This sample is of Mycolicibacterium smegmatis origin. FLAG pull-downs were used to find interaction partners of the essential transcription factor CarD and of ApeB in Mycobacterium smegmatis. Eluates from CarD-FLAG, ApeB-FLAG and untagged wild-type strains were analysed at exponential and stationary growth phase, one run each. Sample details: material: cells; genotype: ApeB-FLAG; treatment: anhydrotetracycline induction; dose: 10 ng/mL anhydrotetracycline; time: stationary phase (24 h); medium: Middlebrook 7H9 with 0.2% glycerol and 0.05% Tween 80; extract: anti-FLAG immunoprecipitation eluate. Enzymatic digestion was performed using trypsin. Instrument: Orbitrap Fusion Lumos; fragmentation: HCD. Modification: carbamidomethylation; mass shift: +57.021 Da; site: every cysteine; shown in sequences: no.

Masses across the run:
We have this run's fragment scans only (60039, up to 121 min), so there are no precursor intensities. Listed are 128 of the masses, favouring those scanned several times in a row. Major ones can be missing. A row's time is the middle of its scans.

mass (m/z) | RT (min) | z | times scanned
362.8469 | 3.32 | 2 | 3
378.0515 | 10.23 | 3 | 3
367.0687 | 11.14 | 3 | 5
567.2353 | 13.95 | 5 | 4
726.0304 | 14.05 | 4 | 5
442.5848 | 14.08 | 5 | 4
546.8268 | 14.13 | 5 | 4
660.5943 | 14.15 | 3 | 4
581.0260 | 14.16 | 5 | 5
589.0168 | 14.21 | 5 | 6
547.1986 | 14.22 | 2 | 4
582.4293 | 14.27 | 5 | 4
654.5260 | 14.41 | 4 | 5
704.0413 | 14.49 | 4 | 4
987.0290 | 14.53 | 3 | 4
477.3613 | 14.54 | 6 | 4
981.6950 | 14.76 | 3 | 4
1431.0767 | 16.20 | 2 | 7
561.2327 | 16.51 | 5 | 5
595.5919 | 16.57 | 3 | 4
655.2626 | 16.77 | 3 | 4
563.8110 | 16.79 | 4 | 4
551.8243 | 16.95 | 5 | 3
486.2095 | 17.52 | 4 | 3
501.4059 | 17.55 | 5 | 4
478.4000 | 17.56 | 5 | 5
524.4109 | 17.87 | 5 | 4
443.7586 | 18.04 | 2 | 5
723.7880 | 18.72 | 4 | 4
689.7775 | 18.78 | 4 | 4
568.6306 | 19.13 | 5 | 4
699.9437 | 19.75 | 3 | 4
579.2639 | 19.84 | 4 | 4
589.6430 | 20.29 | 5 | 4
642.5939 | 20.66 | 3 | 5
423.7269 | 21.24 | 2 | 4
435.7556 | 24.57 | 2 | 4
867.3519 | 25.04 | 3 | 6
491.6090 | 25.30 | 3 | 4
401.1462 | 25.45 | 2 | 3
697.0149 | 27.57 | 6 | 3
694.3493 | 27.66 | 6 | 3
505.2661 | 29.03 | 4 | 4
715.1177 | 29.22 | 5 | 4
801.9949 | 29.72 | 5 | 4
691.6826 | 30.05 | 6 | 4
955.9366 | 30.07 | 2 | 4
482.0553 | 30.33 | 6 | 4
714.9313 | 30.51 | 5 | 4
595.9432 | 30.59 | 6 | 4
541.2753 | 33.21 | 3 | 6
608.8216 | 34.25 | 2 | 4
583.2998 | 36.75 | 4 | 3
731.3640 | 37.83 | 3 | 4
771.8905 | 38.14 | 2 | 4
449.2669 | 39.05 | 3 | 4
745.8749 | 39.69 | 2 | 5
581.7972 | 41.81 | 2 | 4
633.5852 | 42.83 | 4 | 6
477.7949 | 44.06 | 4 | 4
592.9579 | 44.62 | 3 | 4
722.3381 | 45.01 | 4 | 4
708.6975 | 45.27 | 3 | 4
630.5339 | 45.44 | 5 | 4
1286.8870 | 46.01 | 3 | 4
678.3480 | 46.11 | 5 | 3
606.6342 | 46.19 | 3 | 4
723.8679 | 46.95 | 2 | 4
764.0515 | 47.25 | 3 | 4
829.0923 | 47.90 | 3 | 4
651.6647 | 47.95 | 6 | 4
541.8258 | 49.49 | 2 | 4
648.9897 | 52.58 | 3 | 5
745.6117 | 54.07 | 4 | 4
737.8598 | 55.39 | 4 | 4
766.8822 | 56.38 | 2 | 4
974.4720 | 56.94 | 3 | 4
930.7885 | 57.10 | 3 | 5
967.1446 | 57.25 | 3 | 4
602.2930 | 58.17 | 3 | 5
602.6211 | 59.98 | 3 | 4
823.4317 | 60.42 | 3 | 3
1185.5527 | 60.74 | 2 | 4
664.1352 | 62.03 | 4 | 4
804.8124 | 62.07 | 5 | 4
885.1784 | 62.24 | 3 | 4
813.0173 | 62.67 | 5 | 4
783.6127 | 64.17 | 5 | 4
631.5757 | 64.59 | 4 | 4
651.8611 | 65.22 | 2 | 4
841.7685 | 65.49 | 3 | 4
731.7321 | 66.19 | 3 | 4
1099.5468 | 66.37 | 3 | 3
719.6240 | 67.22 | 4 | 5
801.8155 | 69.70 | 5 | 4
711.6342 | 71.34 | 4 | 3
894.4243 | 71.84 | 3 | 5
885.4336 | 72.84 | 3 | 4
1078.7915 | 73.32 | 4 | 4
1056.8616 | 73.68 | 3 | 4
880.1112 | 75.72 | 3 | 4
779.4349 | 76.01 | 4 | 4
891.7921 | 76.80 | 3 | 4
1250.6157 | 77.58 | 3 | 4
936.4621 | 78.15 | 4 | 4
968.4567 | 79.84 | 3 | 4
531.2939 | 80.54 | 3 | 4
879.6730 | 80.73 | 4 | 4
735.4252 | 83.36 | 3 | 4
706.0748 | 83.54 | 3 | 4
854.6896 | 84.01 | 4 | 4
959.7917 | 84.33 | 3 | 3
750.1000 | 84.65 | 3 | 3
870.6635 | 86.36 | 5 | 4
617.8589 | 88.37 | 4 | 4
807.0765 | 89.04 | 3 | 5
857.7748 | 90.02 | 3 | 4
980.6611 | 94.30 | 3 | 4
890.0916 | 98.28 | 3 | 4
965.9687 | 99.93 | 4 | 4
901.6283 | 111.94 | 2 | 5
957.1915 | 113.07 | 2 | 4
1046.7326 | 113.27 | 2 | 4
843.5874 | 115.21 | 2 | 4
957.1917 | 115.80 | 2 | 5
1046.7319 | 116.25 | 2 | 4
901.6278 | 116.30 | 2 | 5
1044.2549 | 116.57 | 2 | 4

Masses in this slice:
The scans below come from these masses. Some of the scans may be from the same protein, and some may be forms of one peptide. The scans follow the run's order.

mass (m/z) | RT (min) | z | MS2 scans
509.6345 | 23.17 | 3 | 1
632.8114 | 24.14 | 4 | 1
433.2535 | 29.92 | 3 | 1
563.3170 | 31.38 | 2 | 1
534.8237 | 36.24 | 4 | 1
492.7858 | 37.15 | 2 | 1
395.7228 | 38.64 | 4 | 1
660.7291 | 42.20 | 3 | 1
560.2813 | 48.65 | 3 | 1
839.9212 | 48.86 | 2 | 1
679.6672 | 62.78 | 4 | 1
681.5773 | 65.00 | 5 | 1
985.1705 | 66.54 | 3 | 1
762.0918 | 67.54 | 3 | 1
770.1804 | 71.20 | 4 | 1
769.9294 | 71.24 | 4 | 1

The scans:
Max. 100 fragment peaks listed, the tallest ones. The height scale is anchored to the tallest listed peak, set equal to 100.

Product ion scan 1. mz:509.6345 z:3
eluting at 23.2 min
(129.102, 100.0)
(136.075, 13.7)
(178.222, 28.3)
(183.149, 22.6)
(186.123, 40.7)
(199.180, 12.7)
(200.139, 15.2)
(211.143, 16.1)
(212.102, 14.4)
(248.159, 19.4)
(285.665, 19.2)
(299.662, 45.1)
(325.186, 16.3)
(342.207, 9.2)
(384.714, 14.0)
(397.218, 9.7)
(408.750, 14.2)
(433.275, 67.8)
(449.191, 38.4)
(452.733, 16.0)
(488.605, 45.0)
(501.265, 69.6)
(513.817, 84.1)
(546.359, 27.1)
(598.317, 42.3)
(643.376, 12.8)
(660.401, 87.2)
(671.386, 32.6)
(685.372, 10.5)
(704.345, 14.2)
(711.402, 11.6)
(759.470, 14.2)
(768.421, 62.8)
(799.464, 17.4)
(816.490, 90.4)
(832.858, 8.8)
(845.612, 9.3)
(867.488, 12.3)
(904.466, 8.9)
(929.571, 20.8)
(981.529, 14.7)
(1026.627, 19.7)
Sequences that fit:
  GKSDIPIGVNIGKTK: firm, 99%
Protein: Dihydroorotate dehydrogenase (quinone) (pyrD, A0QZY9)
Matched peaks: 129.102 (y1-H2O+) | 816.490 (y8+) | 660.401 (y6+) | 513.817 (y10++) | 501.265 (b5+) | 433.275 (y4+) | 768.421 (b8+) | 299.662 (b6++) | 598.317 (b6+) | 186.123 (b2+) | 671.386 (y13++) | 546.359 (y5+) | 183.149 (int IP-CO) | 929.571 (y9+) | 1026.627 (y10+) | 248.159 (y2+) | 799.464 (y8-NH3+) | 211.143 (int IP) | 981.529 (b10+) | 759.470 (y7+) | 408.750 (y8++) | 384.714 (b8++) | 643.376 (y6-NH3+) | 867.488 (b9+) | 711.402 (b7+)

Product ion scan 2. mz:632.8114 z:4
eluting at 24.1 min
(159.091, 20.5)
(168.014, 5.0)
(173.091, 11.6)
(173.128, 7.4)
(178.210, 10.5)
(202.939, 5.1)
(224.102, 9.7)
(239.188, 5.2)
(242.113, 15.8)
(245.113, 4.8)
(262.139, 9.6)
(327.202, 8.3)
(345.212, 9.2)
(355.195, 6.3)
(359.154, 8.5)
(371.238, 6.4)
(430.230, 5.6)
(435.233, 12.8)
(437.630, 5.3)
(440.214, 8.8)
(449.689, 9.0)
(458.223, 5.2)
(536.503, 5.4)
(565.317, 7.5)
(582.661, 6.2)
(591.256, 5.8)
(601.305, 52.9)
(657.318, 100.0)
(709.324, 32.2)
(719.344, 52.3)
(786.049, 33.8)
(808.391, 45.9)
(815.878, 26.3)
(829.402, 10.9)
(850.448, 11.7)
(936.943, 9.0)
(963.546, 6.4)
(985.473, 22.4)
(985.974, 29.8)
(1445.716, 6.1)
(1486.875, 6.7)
Sequences that fit:
  ATSLWPNKGEQDQRPAQGEPYR: good, 90%
Protein: Cholesterol oxidase (MSMEG_1604, A0QSU5)
Matched peaks: 657.318 (y17+++) | 601.305 (y10++) | 719.344 (y18+++) | 786.049 (y20+++) | 985.974 (y17++ iso1) | 815.878 (y14++) | 985.473 (y17++) | 159.091 (imm W) | 242.113 (b3-H2O+) | 435.233 (y3+) | 173.091 (b2+) | 936.943 (y16++) | 355.195 (b4-H2O+)
Looks chimeric with: VGDSVVAGDAYGR, 2+, precursor 633.31. Ions: 359.154 (b4+) | 458.223 (b5+) | 709.324 (y7+) | 808.391 (y8+)

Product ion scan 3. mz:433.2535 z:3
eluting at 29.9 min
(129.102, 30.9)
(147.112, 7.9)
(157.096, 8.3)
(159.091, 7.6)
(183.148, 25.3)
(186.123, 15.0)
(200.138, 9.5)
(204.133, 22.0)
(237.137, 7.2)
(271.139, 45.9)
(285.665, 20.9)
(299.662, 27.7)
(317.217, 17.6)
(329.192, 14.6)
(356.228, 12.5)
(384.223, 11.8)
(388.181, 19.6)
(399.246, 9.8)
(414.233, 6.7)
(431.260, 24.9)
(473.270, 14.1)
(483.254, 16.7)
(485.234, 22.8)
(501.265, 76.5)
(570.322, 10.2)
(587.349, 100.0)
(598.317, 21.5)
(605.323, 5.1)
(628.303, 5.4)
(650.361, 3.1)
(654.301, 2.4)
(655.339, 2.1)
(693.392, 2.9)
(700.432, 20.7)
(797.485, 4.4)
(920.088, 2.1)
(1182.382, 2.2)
Relative to scan 1, this peptide measures about 229.14 Da lighter. Shared peaks include that scan's b2+, b5+, b6+ and b6++. Moved by the same mass: scan 1's y4+ to 204.133 (y2+ here), y5+ to 317.217 (y3+ here), y6+ to 431.260 (y4+ here), y8+ to 587.349 (y6+ here), y9+ to 700.432 (y7+ here).
Sequences that fit:
  GKSDIPIGVNIGK: firm, 99%
Protein: Dihydroorotate dehydrogenase (quinone) (pyrD, A0QZY9)
Matched peaks: 587.349 (y6+) | 501.265 (b5+) | 271.139 (int GVN) | 129.102 (y1-H2O+) | 299.662 (b6++) | 431.260 (y4+) | 204.133 (y2+) | 598.317 (b6+) | 285.665 (y6-NH3++) | 700.432 (y7+) | 388.181 (b4+) | 317.217 (y3+) | 483.254 (b5-H2O+) | 186.123 (b2+) | 473.270 (a5+) | 384.223 (int IGVN) | 570.322 (y6-NH3+) | 399.246 (y8++) | 157.096 (int GV) | 147.112 (y1+) | 414.233 (y4-NH3+) | 797.485 (y8+) | 693.392 (b7-H2O+)

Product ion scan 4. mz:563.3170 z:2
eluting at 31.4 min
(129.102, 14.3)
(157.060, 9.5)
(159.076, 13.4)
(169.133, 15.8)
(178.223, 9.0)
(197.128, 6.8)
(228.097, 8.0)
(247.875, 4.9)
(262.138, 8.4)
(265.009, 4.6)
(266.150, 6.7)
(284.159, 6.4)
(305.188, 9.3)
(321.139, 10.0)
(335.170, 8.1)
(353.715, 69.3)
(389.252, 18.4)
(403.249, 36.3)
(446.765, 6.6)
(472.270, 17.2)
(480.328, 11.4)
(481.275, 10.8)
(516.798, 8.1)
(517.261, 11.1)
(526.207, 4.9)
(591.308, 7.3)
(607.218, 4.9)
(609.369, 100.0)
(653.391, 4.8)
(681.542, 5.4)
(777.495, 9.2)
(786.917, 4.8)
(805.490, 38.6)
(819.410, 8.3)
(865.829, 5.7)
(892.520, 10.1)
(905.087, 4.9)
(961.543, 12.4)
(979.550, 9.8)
Sequences that fit:
  RLPIEPVSSAG: firm, 99%
Protein: Cholesterol oxidase (MSMEG_1604, A0QSU5)
Matched peaks: 609.369 (b5+) | 353.715 (b6++) | 805.490 (b7+) | 403.249 (b7++) | 169.133 (int PV-CO) | 159.076 (int SA) | 961.543 (b9-H2O+) | 480.328 (b4+) | 517.261 (y6+) | 481.275 (b9-H2O++) | 892.520 (b8+) | 321.139 (y4+) | 979.550 (b9+) | 305.188 (b5++) | 777.495 (a7+) | 516.798 (b10-H2O++) | 197.128 (int PV) | 266.150 (int PVS-H2O) | 446.765 (b8++) | 284.159 (int PVS)

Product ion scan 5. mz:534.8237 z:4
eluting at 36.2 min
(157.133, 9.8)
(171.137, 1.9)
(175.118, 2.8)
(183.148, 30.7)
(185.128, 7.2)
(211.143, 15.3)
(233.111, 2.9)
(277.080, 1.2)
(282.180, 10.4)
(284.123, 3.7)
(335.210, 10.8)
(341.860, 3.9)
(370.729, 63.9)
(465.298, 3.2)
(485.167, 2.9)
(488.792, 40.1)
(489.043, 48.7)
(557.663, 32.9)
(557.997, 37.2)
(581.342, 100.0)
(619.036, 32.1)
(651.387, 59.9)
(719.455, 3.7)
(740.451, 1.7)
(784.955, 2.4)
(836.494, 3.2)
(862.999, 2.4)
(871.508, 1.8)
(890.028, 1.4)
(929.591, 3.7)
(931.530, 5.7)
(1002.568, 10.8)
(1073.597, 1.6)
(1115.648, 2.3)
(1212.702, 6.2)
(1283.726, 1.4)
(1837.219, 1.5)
Sequences that fit:
  LAPIAPVRPVVPADAPGALRR: good, 90%
Protein: Cholesterol oxidase (MSMEG_1604, A0QSU5)
Matched peaks: 581.342 (y17+++) | 370.729 (y7++) | 651.387 (y19+++) | 489.043 (y19++++ iso1) | 488.792 (y19++++) | 557.997 (y16+++ iso1) | 557.663 (y16+++) | 619.036 (y18+++) | 183.148 (int PI-CO) | 211.143 (int PI) | 335.210 (y6++) | 282.180 (b3+) | 157.133 (a2+) | 185.128 (b2+) | 341.860 (y10+++) | 284.123 (int PAD) | 175.118 (y1+) | 862.999 (y17-NH3++) | 871.508 (y17++) | 740.451 (y7+)

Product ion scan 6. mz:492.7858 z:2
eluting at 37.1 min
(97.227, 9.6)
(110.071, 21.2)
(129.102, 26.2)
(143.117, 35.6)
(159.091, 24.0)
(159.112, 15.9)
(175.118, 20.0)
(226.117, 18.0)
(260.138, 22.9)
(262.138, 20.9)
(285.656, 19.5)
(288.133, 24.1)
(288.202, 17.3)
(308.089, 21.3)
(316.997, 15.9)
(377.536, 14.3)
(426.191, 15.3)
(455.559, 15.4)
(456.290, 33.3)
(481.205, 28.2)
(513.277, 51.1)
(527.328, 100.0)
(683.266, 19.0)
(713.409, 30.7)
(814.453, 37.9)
Sequences that fit:
  AVTWAAPLR: firm, 99%
Protein: Dihydroorotate dehydrogenase (quinone) (pyrD, A0QZY9)
Matched peaks: 527.328 (y5+) | 814.453 (y7+) | 143.117 (a2+) | 456.290 (y4+) | 713.409 (y6+) | 288.133 (int TW) | 159.091 (imm W) | 260.138 (int TW-CO) | 175.118 (y1+) | 288.202 (y2+)

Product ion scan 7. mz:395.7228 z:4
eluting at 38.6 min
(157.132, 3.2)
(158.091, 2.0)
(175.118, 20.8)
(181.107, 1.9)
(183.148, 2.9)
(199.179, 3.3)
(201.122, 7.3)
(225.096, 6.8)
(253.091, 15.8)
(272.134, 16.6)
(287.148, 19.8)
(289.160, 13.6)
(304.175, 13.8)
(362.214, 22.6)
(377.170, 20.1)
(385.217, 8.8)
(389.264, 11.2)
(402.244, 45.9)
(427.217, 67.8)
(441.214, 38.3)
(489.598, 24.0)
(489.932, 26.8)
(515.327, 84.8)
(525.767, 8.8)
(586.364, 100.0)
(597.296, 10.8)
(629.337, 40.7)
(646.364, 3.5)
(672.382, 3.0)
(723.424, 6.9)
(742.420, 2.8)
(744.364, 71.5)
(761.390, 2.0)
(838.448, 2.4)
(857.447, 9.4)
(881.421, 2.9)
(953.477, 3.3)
Sequences that fit:
  LFRLPDDHALLNR: firm, 99%
Protein: Dihydroorotate dehydrogenase (quinone) (pyrD, A0QZY9)
Matched peaks: 586.364 (y5+) | 515.327 (y4+) | 402.244 (y3+) | 489.932 (y12+++ iso1) | 489.598 (y12+++) | 362.214 (y6++) | 175.118 (y1+) | 272.134 (y2-NH3+) | 253.091 (int DH) | 304.175 (int FR) | 289.160 (y2+) | 389.264 (a3+) | 857.447 (b7+) | 385.217 (y3-NH3+) | 525.767 (y9++) | 723.424 (y6+) | 225.096 (int DH-CO) | 646.364 (b11++) | 953.477 (y8+) | 742.420 (b6+) | 838.448 (y7+) | 158.091 (y1-NH3+)

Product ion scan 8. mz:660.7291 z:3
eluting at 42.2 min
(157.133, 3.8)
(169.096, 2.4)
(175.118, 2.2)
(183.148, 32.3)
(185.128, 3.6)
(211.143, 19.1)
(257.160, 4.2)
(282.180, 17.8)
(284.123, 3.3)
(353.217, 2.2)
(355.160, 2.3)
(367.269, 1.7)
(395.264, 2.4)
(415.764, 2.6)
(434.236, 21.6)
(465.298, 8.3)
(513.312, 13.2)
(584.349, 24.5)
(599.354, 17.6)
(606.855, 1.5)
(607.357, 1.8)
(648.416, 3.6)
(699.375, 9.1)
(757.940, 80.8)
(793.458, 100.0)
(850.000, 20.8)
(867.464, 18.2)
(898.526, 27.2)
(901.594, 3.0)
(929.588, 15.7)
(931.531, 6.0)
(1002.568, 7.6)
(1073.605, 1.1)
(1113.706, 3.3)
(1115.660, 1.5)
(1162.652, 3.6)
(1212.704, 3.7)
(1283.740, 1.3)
Compared with scan 5, the neutral mass is about 156.10 Da lighter. Shared peaks include scan 5's b2+, b3+ and y1+. Moved by the same mass, divided by the ion's charge: scan 5's y6++ to 257.160 (y5++ here), y7+ to 584.349 (y6+ here), y17++ to 793.458 (y16++ here), y19+++ to 599.354 (y18+++ here).
Sequences that fit:
  LAPIAPVRPVVPADAPGALR: firm, 99%
Protein: Cholesterol oxidase (MSMEG_1604, A0QSU5)
Matched peaks: 793.458 (y16++) | 757.940 (y15++) | 183.148 (int PI-CO) | 898.526 (y18++) | 584.349 (y6+) | 434.236 (y9++) | 850.000 (y17++) | 211.143 (int PI) | 867.464 (y9+) | 282.180 (b3+) | 599.354 (y18+++) | 513.312 (y5+) | 699.375 (y7+) | 257.160 (y5++) | 157.133 (a2+) | 648.416 (int PVRPVV) | 185.128 (b2+) | 1162.652 (y12+) | 284.123 (int PAD) | 1113.706 (b11+) | 395.264 (b4+) | 169.096 (int AP) | 355.160 (int PADA) | 353.217 (int APIA) | 175.118 (y1+) | 367.269 (a4+)

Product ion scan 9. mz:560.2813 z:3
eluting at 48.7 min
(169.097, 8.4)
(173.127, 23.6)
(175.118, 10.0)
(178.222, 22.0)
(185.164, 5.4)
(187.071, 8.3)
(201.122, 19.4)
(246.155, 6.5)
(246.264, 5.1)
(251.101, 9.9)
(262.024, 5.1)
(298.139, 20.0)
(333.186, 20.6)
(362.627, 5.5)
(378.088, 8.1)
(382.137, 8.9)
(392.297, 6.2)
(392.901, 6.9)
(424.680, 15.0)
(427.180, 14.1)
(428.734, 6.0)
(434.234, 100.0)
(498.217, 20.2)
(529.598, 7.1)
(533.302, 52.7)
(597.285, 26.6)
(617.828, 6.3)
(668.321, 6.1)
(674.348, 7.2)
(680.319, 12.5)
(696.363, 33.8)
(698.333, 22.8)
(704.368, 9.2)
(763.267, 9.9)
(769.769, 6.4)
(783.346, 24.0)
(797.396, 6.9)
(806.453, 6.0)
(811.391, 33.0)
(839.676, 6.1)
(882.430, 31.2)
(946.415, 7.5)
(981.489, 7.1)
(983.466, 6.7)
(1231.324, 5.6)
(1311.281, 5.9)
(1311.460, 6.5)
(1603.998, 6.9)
Sequences that fit:
  VTPAEEAVADYVTSAR: firm, 99%
Protein: Dihydroorotate dehydrogenase (quinone) (pyrD, A0QZY9)
Matched peaks: 434.234 (y4+) | 533.302 (y5+) | 696.363 (y6+) | 811.391 (y7+) | 882.430 (y8+) | 597.285 (int PAEEAV) | 173.127 (a2+) | 698.333 (b7+) | 333.186 (y3+) | 498.217 (int PAEEA) | 298.139 (int PAE) | 201.122 (b2+) | 427.180 (int PAEE) | 680.319 (b7-H2O+) | 175.118 (y1+) | 169.097 (int PA) | 187.071 (int AD) | 981.489 (y9+) | 797.396 (b8+) | 983.466 (b10+) | 246.155 (y2+)

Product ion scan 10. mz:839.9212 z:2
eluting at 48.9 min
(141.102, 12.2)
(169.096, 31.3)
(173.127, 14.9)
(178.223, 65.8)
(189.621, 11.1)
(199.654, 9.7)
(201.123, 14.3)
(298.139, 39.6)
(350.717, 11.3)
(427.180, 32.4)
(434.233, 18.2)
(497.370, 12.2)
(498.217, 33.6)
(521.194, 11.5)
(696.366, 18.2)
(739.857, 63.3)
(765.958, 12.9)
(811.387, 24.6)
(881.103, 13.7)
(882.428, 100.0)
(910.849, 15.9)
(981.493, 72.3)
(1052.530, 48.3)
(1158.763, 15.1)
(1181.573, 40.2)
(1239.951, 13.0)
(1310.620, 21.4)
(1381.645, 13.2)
The same neutral mass as scan 9, in a different charge state and at about the same time. Shared peaks include scan 9's b2+, y4+, y6+, y7+, y8+ and y9+.
Sequences that fit:
  VTPAEEAVADYVTSAR: firm, 99%
Protein: Dihydroorotate dehydrogenase (quinone) (pyrD, A0QZY9)
Matched peaks: 882.428 (y8+) | 981.493 (y9+) | 739.857 (y14++) | 1052.530 (y10+) | 1181.573 (y11+) | 298.139 (int PAE) | 498.217 (int PAEEA) | 427.180 (int PAEE) | 169.096 (int PA) | 811.387 (y7+) | 1310.620 (y12+) | 434.233 (y4+) | 696.366 (y6+) | 173.127 (a2+) | 201.123 (b2+) | 1381.645 (y13+) | 141.102 (int PA-CO)

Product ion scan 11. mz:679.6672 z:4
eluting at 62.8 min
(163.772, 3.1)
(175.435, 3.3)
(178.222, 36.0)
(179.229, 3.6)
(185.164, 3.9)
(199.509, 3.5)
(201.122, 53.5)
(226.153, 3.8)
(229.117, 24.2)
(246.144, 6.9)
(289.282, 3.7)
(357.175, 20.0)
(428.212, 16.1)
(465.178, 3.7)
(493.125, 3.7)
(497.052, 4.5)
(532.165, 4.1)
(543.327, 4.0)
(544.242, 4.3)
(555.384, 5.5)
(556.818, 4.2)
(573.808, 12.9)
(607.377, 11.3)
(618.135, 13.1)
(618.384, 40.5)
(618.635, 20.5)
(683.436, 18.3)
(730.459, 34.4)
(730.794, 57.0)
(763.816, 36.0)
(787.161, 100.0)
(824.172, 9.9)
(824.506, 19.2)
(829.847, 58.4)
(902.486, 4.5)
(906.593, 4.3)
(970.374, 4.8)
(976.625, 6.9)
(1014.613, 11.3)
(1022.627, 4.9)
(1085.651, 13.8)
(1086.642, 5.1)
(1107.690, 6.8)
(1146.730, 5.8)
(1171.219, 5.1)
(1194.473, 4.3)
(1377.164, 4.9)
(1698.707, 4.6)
Sequences that fit:
  DLQAVAALRPILAAVKAETTKPVLVK: good, 90%
Protein: Dihydroorotate dehydrogenase (quinone) (pyrD, A0QZY9)
Matched peaks: 787.161 (y23+++) | 829.847 (y24+++) | 730.794 (y21+++ iso1) | 201.122 (a2+) | 730.459 (y21+++) | 229.117 (b2+) | 357.175 (b3+) | 428.212 (b4+) | 1085.651 (y10+) | 607.377 (y11++) | 1014.613 (y9+) | 555.384 (y5+) | 543.327 (y10++) | 226.153 (int KP)

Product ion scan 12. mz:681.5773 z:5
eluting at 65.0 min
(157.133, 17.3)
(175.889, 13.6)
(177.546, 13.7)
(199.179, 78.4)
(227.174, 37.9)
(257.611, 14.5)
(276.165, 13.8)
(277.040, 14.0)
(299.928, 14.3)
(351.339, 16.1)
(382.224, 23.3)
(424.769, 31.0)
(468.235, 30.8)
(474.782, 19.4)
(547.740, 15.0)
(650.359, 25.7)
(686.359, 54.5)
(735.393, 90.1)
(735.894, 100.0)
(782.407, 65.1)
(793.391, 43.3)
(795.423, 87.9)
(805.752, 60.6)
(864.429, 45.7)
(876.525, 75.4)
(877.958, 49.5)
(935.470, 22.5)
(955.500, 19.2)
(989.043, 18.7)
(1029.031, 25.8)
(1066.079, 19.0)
Sequences that fit:
  LLAPRDPILASTVFGVHFPGPLGLAAGFDKNGR: good, 90%
Protein: Dihydroorotate dehydrogenase (quinone) (pyrD, A0QZY9)
Matched peaks: 735.894 (y15++ iso1) | 735.393 (y15++) | 199.179 (a2+) | 876.525 (b8+) | 805.752 (y24+++) | 686.359 (y20+++) | 864.429 (y8+) | 793.391 (y7+) | 227.174 (b2+) | 468.235 (y9++) | 1029.031 (y20++) | 382.224 (b7++) | 935.470 (y9+) | 955.500 (y19++)

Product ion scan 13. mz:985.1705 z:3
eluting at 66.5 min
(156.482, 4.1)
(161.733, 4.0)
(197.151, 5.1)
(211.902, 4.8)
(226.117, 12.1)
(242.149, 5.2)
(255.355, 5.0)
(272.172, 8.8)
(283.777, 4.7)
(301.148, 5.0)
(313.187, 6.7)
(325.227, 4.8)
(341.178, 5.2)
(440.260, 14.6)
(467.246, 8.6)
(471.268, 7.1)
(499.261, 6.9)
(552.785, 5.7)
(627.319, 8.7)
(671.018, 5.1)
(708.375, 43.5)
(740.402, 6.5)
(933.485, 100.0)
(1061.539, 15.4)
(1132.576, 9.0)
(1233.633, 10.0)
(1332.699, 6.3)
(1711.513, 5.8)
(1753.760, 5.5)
Sequences that fit:
  GLAAWGALGFGYAEVGTVTAQPQPGNPAPR: good, 90%
Protein: Dihydroorotate dehydrogenase (quinone) (pyrD, A0QZY9)
Matched peaks: 933.485 (y9+) | 708.375 (y7+) | 1061.539 (y10+) | 440.260 (y4+) | 226.117 (int QP) | 1233.633 (y12+) | 1132.576 (y11+) | 272.172 (y2+) | 627.319 (b7+) | 467.246 (y9++) | 471.268 (a5+) | 499.261 (b5+) | 313.187 (b4+) | 740.402 (b8+) | 1332.699 (y13+) | 242.149 (b3+) | 301.148 (int TAQ)

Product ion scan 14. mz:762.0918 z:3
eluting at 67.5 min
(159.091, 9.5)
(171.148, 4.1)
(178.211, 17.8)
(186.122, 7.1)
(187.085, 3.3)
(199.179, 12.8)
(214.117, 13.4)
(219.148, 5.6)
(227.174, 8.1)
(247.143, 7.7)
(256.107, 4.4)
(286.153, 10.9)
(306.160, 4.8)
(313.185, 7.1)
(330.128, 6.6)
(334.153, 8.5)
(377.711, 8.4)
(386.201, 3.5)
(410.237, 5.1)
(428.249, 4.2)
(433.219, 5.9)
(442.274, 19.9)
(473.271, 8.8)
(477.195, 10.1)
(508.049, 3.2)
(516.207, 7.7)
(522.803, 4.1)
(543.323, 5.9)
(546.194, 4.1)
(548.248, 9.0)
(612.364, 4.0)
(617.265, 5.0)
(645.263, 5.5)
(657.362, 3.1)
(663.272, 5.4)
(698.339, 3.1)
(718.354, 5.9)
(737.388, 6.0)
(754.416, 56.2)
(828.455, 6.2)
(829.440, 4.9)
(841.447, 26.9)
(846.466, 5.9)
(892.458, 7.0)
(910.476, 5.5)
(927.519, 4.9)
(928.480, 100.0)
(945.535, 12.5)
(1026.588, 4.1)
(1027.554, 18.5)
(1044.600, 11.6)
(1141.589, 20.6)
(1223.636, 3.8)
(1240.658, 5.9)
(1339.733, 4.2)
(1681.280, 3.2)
Sequences that fit:
  LLNSLASFVVVNVSSPNTPGLR: firm, 99%
Protein: Dihydroorotate dehydrogenase (quinone) (pyrD, A0QZY9)
Matched peaks: 928.480 (y9+) | 754.416 (y7+) | 841.447 (y8+) | 1141.589 (y11+) | 442.274 (y4+) | 1027.554 (y10+) | 214.117 (int VN) | 199.179 (a2+) | 945.535 (b9+) | 1044.600 (b10+) | 377.711 (y7++) | 227.174 (b2+) | 247.143 (int FV) | 313.185 (int VVN) | 186.122 (int VN-CO) | 828.455 (b8-H2O+) | 737.388 (y7-NH3+) | 846.466 (b8+) | 543.323 (y5+) | 1240.658 (y12+) | 219.148 (int FV-CO) | 910.476 (y9-H2O+) | 410.237 (b4-H2O+) | 829.440 (b8-NH3+) | 927.519 (b9-H2O+) | 428.249 (b4+) | 1339.733 (y13+) | 1026.588 (b10-H2O+) | 612.364 (b6+) | 1223.636 (y12-NH3+) | 386.201 (int NSLA) | 657.362 (y6+)

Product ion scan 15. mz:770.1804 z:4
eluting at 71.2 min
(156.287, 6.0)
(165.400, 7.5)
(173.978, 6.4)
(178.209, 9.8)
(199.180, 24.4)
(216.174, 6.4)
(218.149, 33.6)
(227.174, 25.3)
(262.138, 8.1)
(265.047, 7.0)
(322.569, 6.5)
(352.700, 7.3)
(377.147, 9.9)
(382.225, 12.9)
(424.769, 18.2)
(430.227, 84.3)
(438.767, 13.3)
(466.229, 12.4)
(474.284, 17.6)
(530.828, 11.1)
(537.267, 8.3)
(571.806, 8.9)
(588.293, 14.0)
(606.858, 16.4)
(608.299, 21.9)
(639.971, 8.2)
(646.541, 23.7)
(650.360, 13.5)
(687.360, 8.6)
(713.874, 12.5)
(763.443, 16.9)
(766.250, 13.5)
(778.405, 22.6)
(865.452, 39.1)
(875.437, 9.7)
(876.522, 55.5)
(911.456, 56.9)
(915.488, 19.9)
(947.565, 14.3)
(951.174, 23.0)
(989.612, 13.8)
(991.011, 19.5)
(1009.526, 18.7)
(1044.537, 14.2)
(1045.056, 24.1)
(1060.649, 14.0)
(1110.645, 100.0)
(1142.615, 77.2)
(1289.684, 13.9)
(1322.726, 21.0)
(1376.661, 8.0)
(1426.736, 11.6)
Sequences that fit:
  LLAPRDPILASTVFGVHFPGPLGLAAGFDK at M+1: good, 90%
Protein: Dihydroorotate dehydrogenase (quinone) (pyrD, A0QZY9)
Matched peaks: 1142.615 (y12+) | 876.522 (b8+) | 865.452 (y17++) | 227.174 (b2+) | 199.180 (a2+) | 778.405 (y8+) | 608.299 (y6+) | 763.443 (b7+) | 1044.537 (y21++) | 1060.649 (b10+) | 1289.684 (y13+) | 989.612 (b9+) | 438.767 (b8++) | 382.225 (b7++) | 713.874 (y14++) | 466.229 (y4+) | 1426.736 (y14+) | 530.828 (b10++) | 571.806 (y12++) | 537.267 (y5+) | 262.138 (y2+)

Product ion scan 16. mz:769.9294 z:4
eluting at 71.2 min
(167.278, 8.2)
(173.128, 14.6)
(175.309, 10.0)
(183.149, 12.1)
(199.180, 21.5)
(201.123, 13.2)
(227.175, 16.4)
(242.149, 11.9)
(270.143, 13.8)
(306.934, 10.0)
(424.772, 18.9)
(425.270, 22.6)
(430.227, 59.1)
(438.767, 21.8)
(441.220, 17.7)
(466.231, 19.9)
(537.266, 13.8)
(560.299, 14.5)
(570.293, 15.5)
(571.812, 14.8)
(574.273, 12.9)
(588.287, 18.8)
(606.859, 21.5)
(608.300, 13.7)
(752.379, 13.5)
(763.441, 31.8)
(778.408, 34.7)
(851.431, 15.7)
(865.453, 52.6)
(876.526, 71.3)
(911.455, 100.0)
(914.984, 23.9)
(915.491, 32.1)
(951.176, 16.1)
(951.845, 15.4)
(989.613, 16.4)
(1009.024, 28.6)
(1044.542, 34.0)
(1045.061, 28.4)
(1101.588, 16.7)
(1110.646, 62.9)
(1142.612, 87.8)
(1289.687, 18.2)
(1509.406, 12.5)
Compared with scan 12, the neutral mass is about 327.16 Da lighter. Recurring here: that scan's b2+ and b8+. Shifted by that mass, divided by the ion's charge: scan 12's y7+ to 466.231 (y4+ here), y8+ to 537.266 (y5+ here), y9+ to 608.300 (y6+ here), y15++ to 571.812 (y12++ here), y20++ to 865.453 (y17++ here).
Sequences that fit:
  LLAPRDPILASTVFGVHFPGPLGLAAGFDK: good, 90%
Protein: Dihydroorotate dehydrogenase (quinone) (pyrD, A0QZY9)
Matched peaks: 1142.612 (y12+) | 876.526 (b8+) | 865.453 (y17++) | 778.408 (y8+) | 1044.542 (y21++) | 915.491 (y18++ iso1) | 763.441 (b7+) | 1009.024 (y20++) | 914.984 (y18++) | 438.767 (b8++) | 199.180 (a2+) | 466.231 (y4+) | 1289.687 (y13+) | 441.220 (int FGVH) | 227.175 (b2+) | 989.613 (b9+) | 571.812 (y12++) | 173.128 (int TV-CO) | 537.266 (y5+) | 608.300 (y6+) | 201.123 (int TV) | 242.149 (int GLA)

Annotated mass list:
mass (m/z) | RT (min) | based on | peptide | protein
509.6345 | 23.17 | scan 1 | GKSDIPIGVNIGKTK | pyrD
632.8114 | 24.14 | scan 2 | ATSLWPNKGEQDQRPAQGEPYR | Cholesterol oxidase (A0QSU5)
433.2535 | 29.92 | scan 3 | GKSDIPIGVNIGK | pyrD
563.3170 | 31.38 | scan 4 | RLPIEPVSSAG | Cholesterol oxidase (A0QSU5)
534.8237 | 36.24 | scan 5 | LAPIAPVRPVVPADAPGALRR | Cholesterol oxidase (A0QSU5)
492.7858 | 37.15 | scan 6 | AVTWAAPLR | pyrD
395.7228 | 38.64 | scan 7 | LFRLPDDHALLNR | pyrD
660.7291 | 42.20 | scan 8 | LAPIAPVRPVVPADAPGALR | Cholesterol oxidase (A0QSU5)
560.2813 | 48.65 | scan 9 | VTPAEEAVADYVTSAR | pyrD
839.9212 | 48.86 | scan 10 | VTPAEEAVADYVTSAR | pyrD
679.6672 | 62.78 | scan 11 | DLQAVAALRPILAAVKAETTKPVLVK | pyrD
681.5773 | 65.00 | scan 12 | LLAPRDPILASTVFGVHFPGPLGLAAGFDKNGR | pyrD
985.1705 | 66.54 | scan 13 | GLAAWGALGFGYAEVGTVTAQPQPGNPAPR | pyrD
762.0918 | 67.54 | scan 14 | LLNSLASFVVVNVSSPNTPGLR | pyrD
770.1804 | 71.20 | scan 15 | LLAPRDPILASTVFGVHFPGPLGLAAGFDK at M+1 | pyrD
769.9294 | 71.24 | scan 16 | LLAPRDPILASTVFGVHFPGPLGLAAGFDK | pyrD

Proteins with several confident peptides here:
- Scans 1, 3, 6, 7, 9, 10, 11, 12, 13, 14, 15 and 16: 10 peptides of Dihydroorotate dehydrogenase (quinone) (pyrD, A0QZY9). These scans cover residues 28-36, 42-117 and 135-213 of its 354 residues.
- Scans 2, 4, 5 and 8: 4 peptides of Cholesterol oxidase (MSMEG_1604, A0QSU5). These scans cover residues 525-546 and 548-578 of its 578 residues.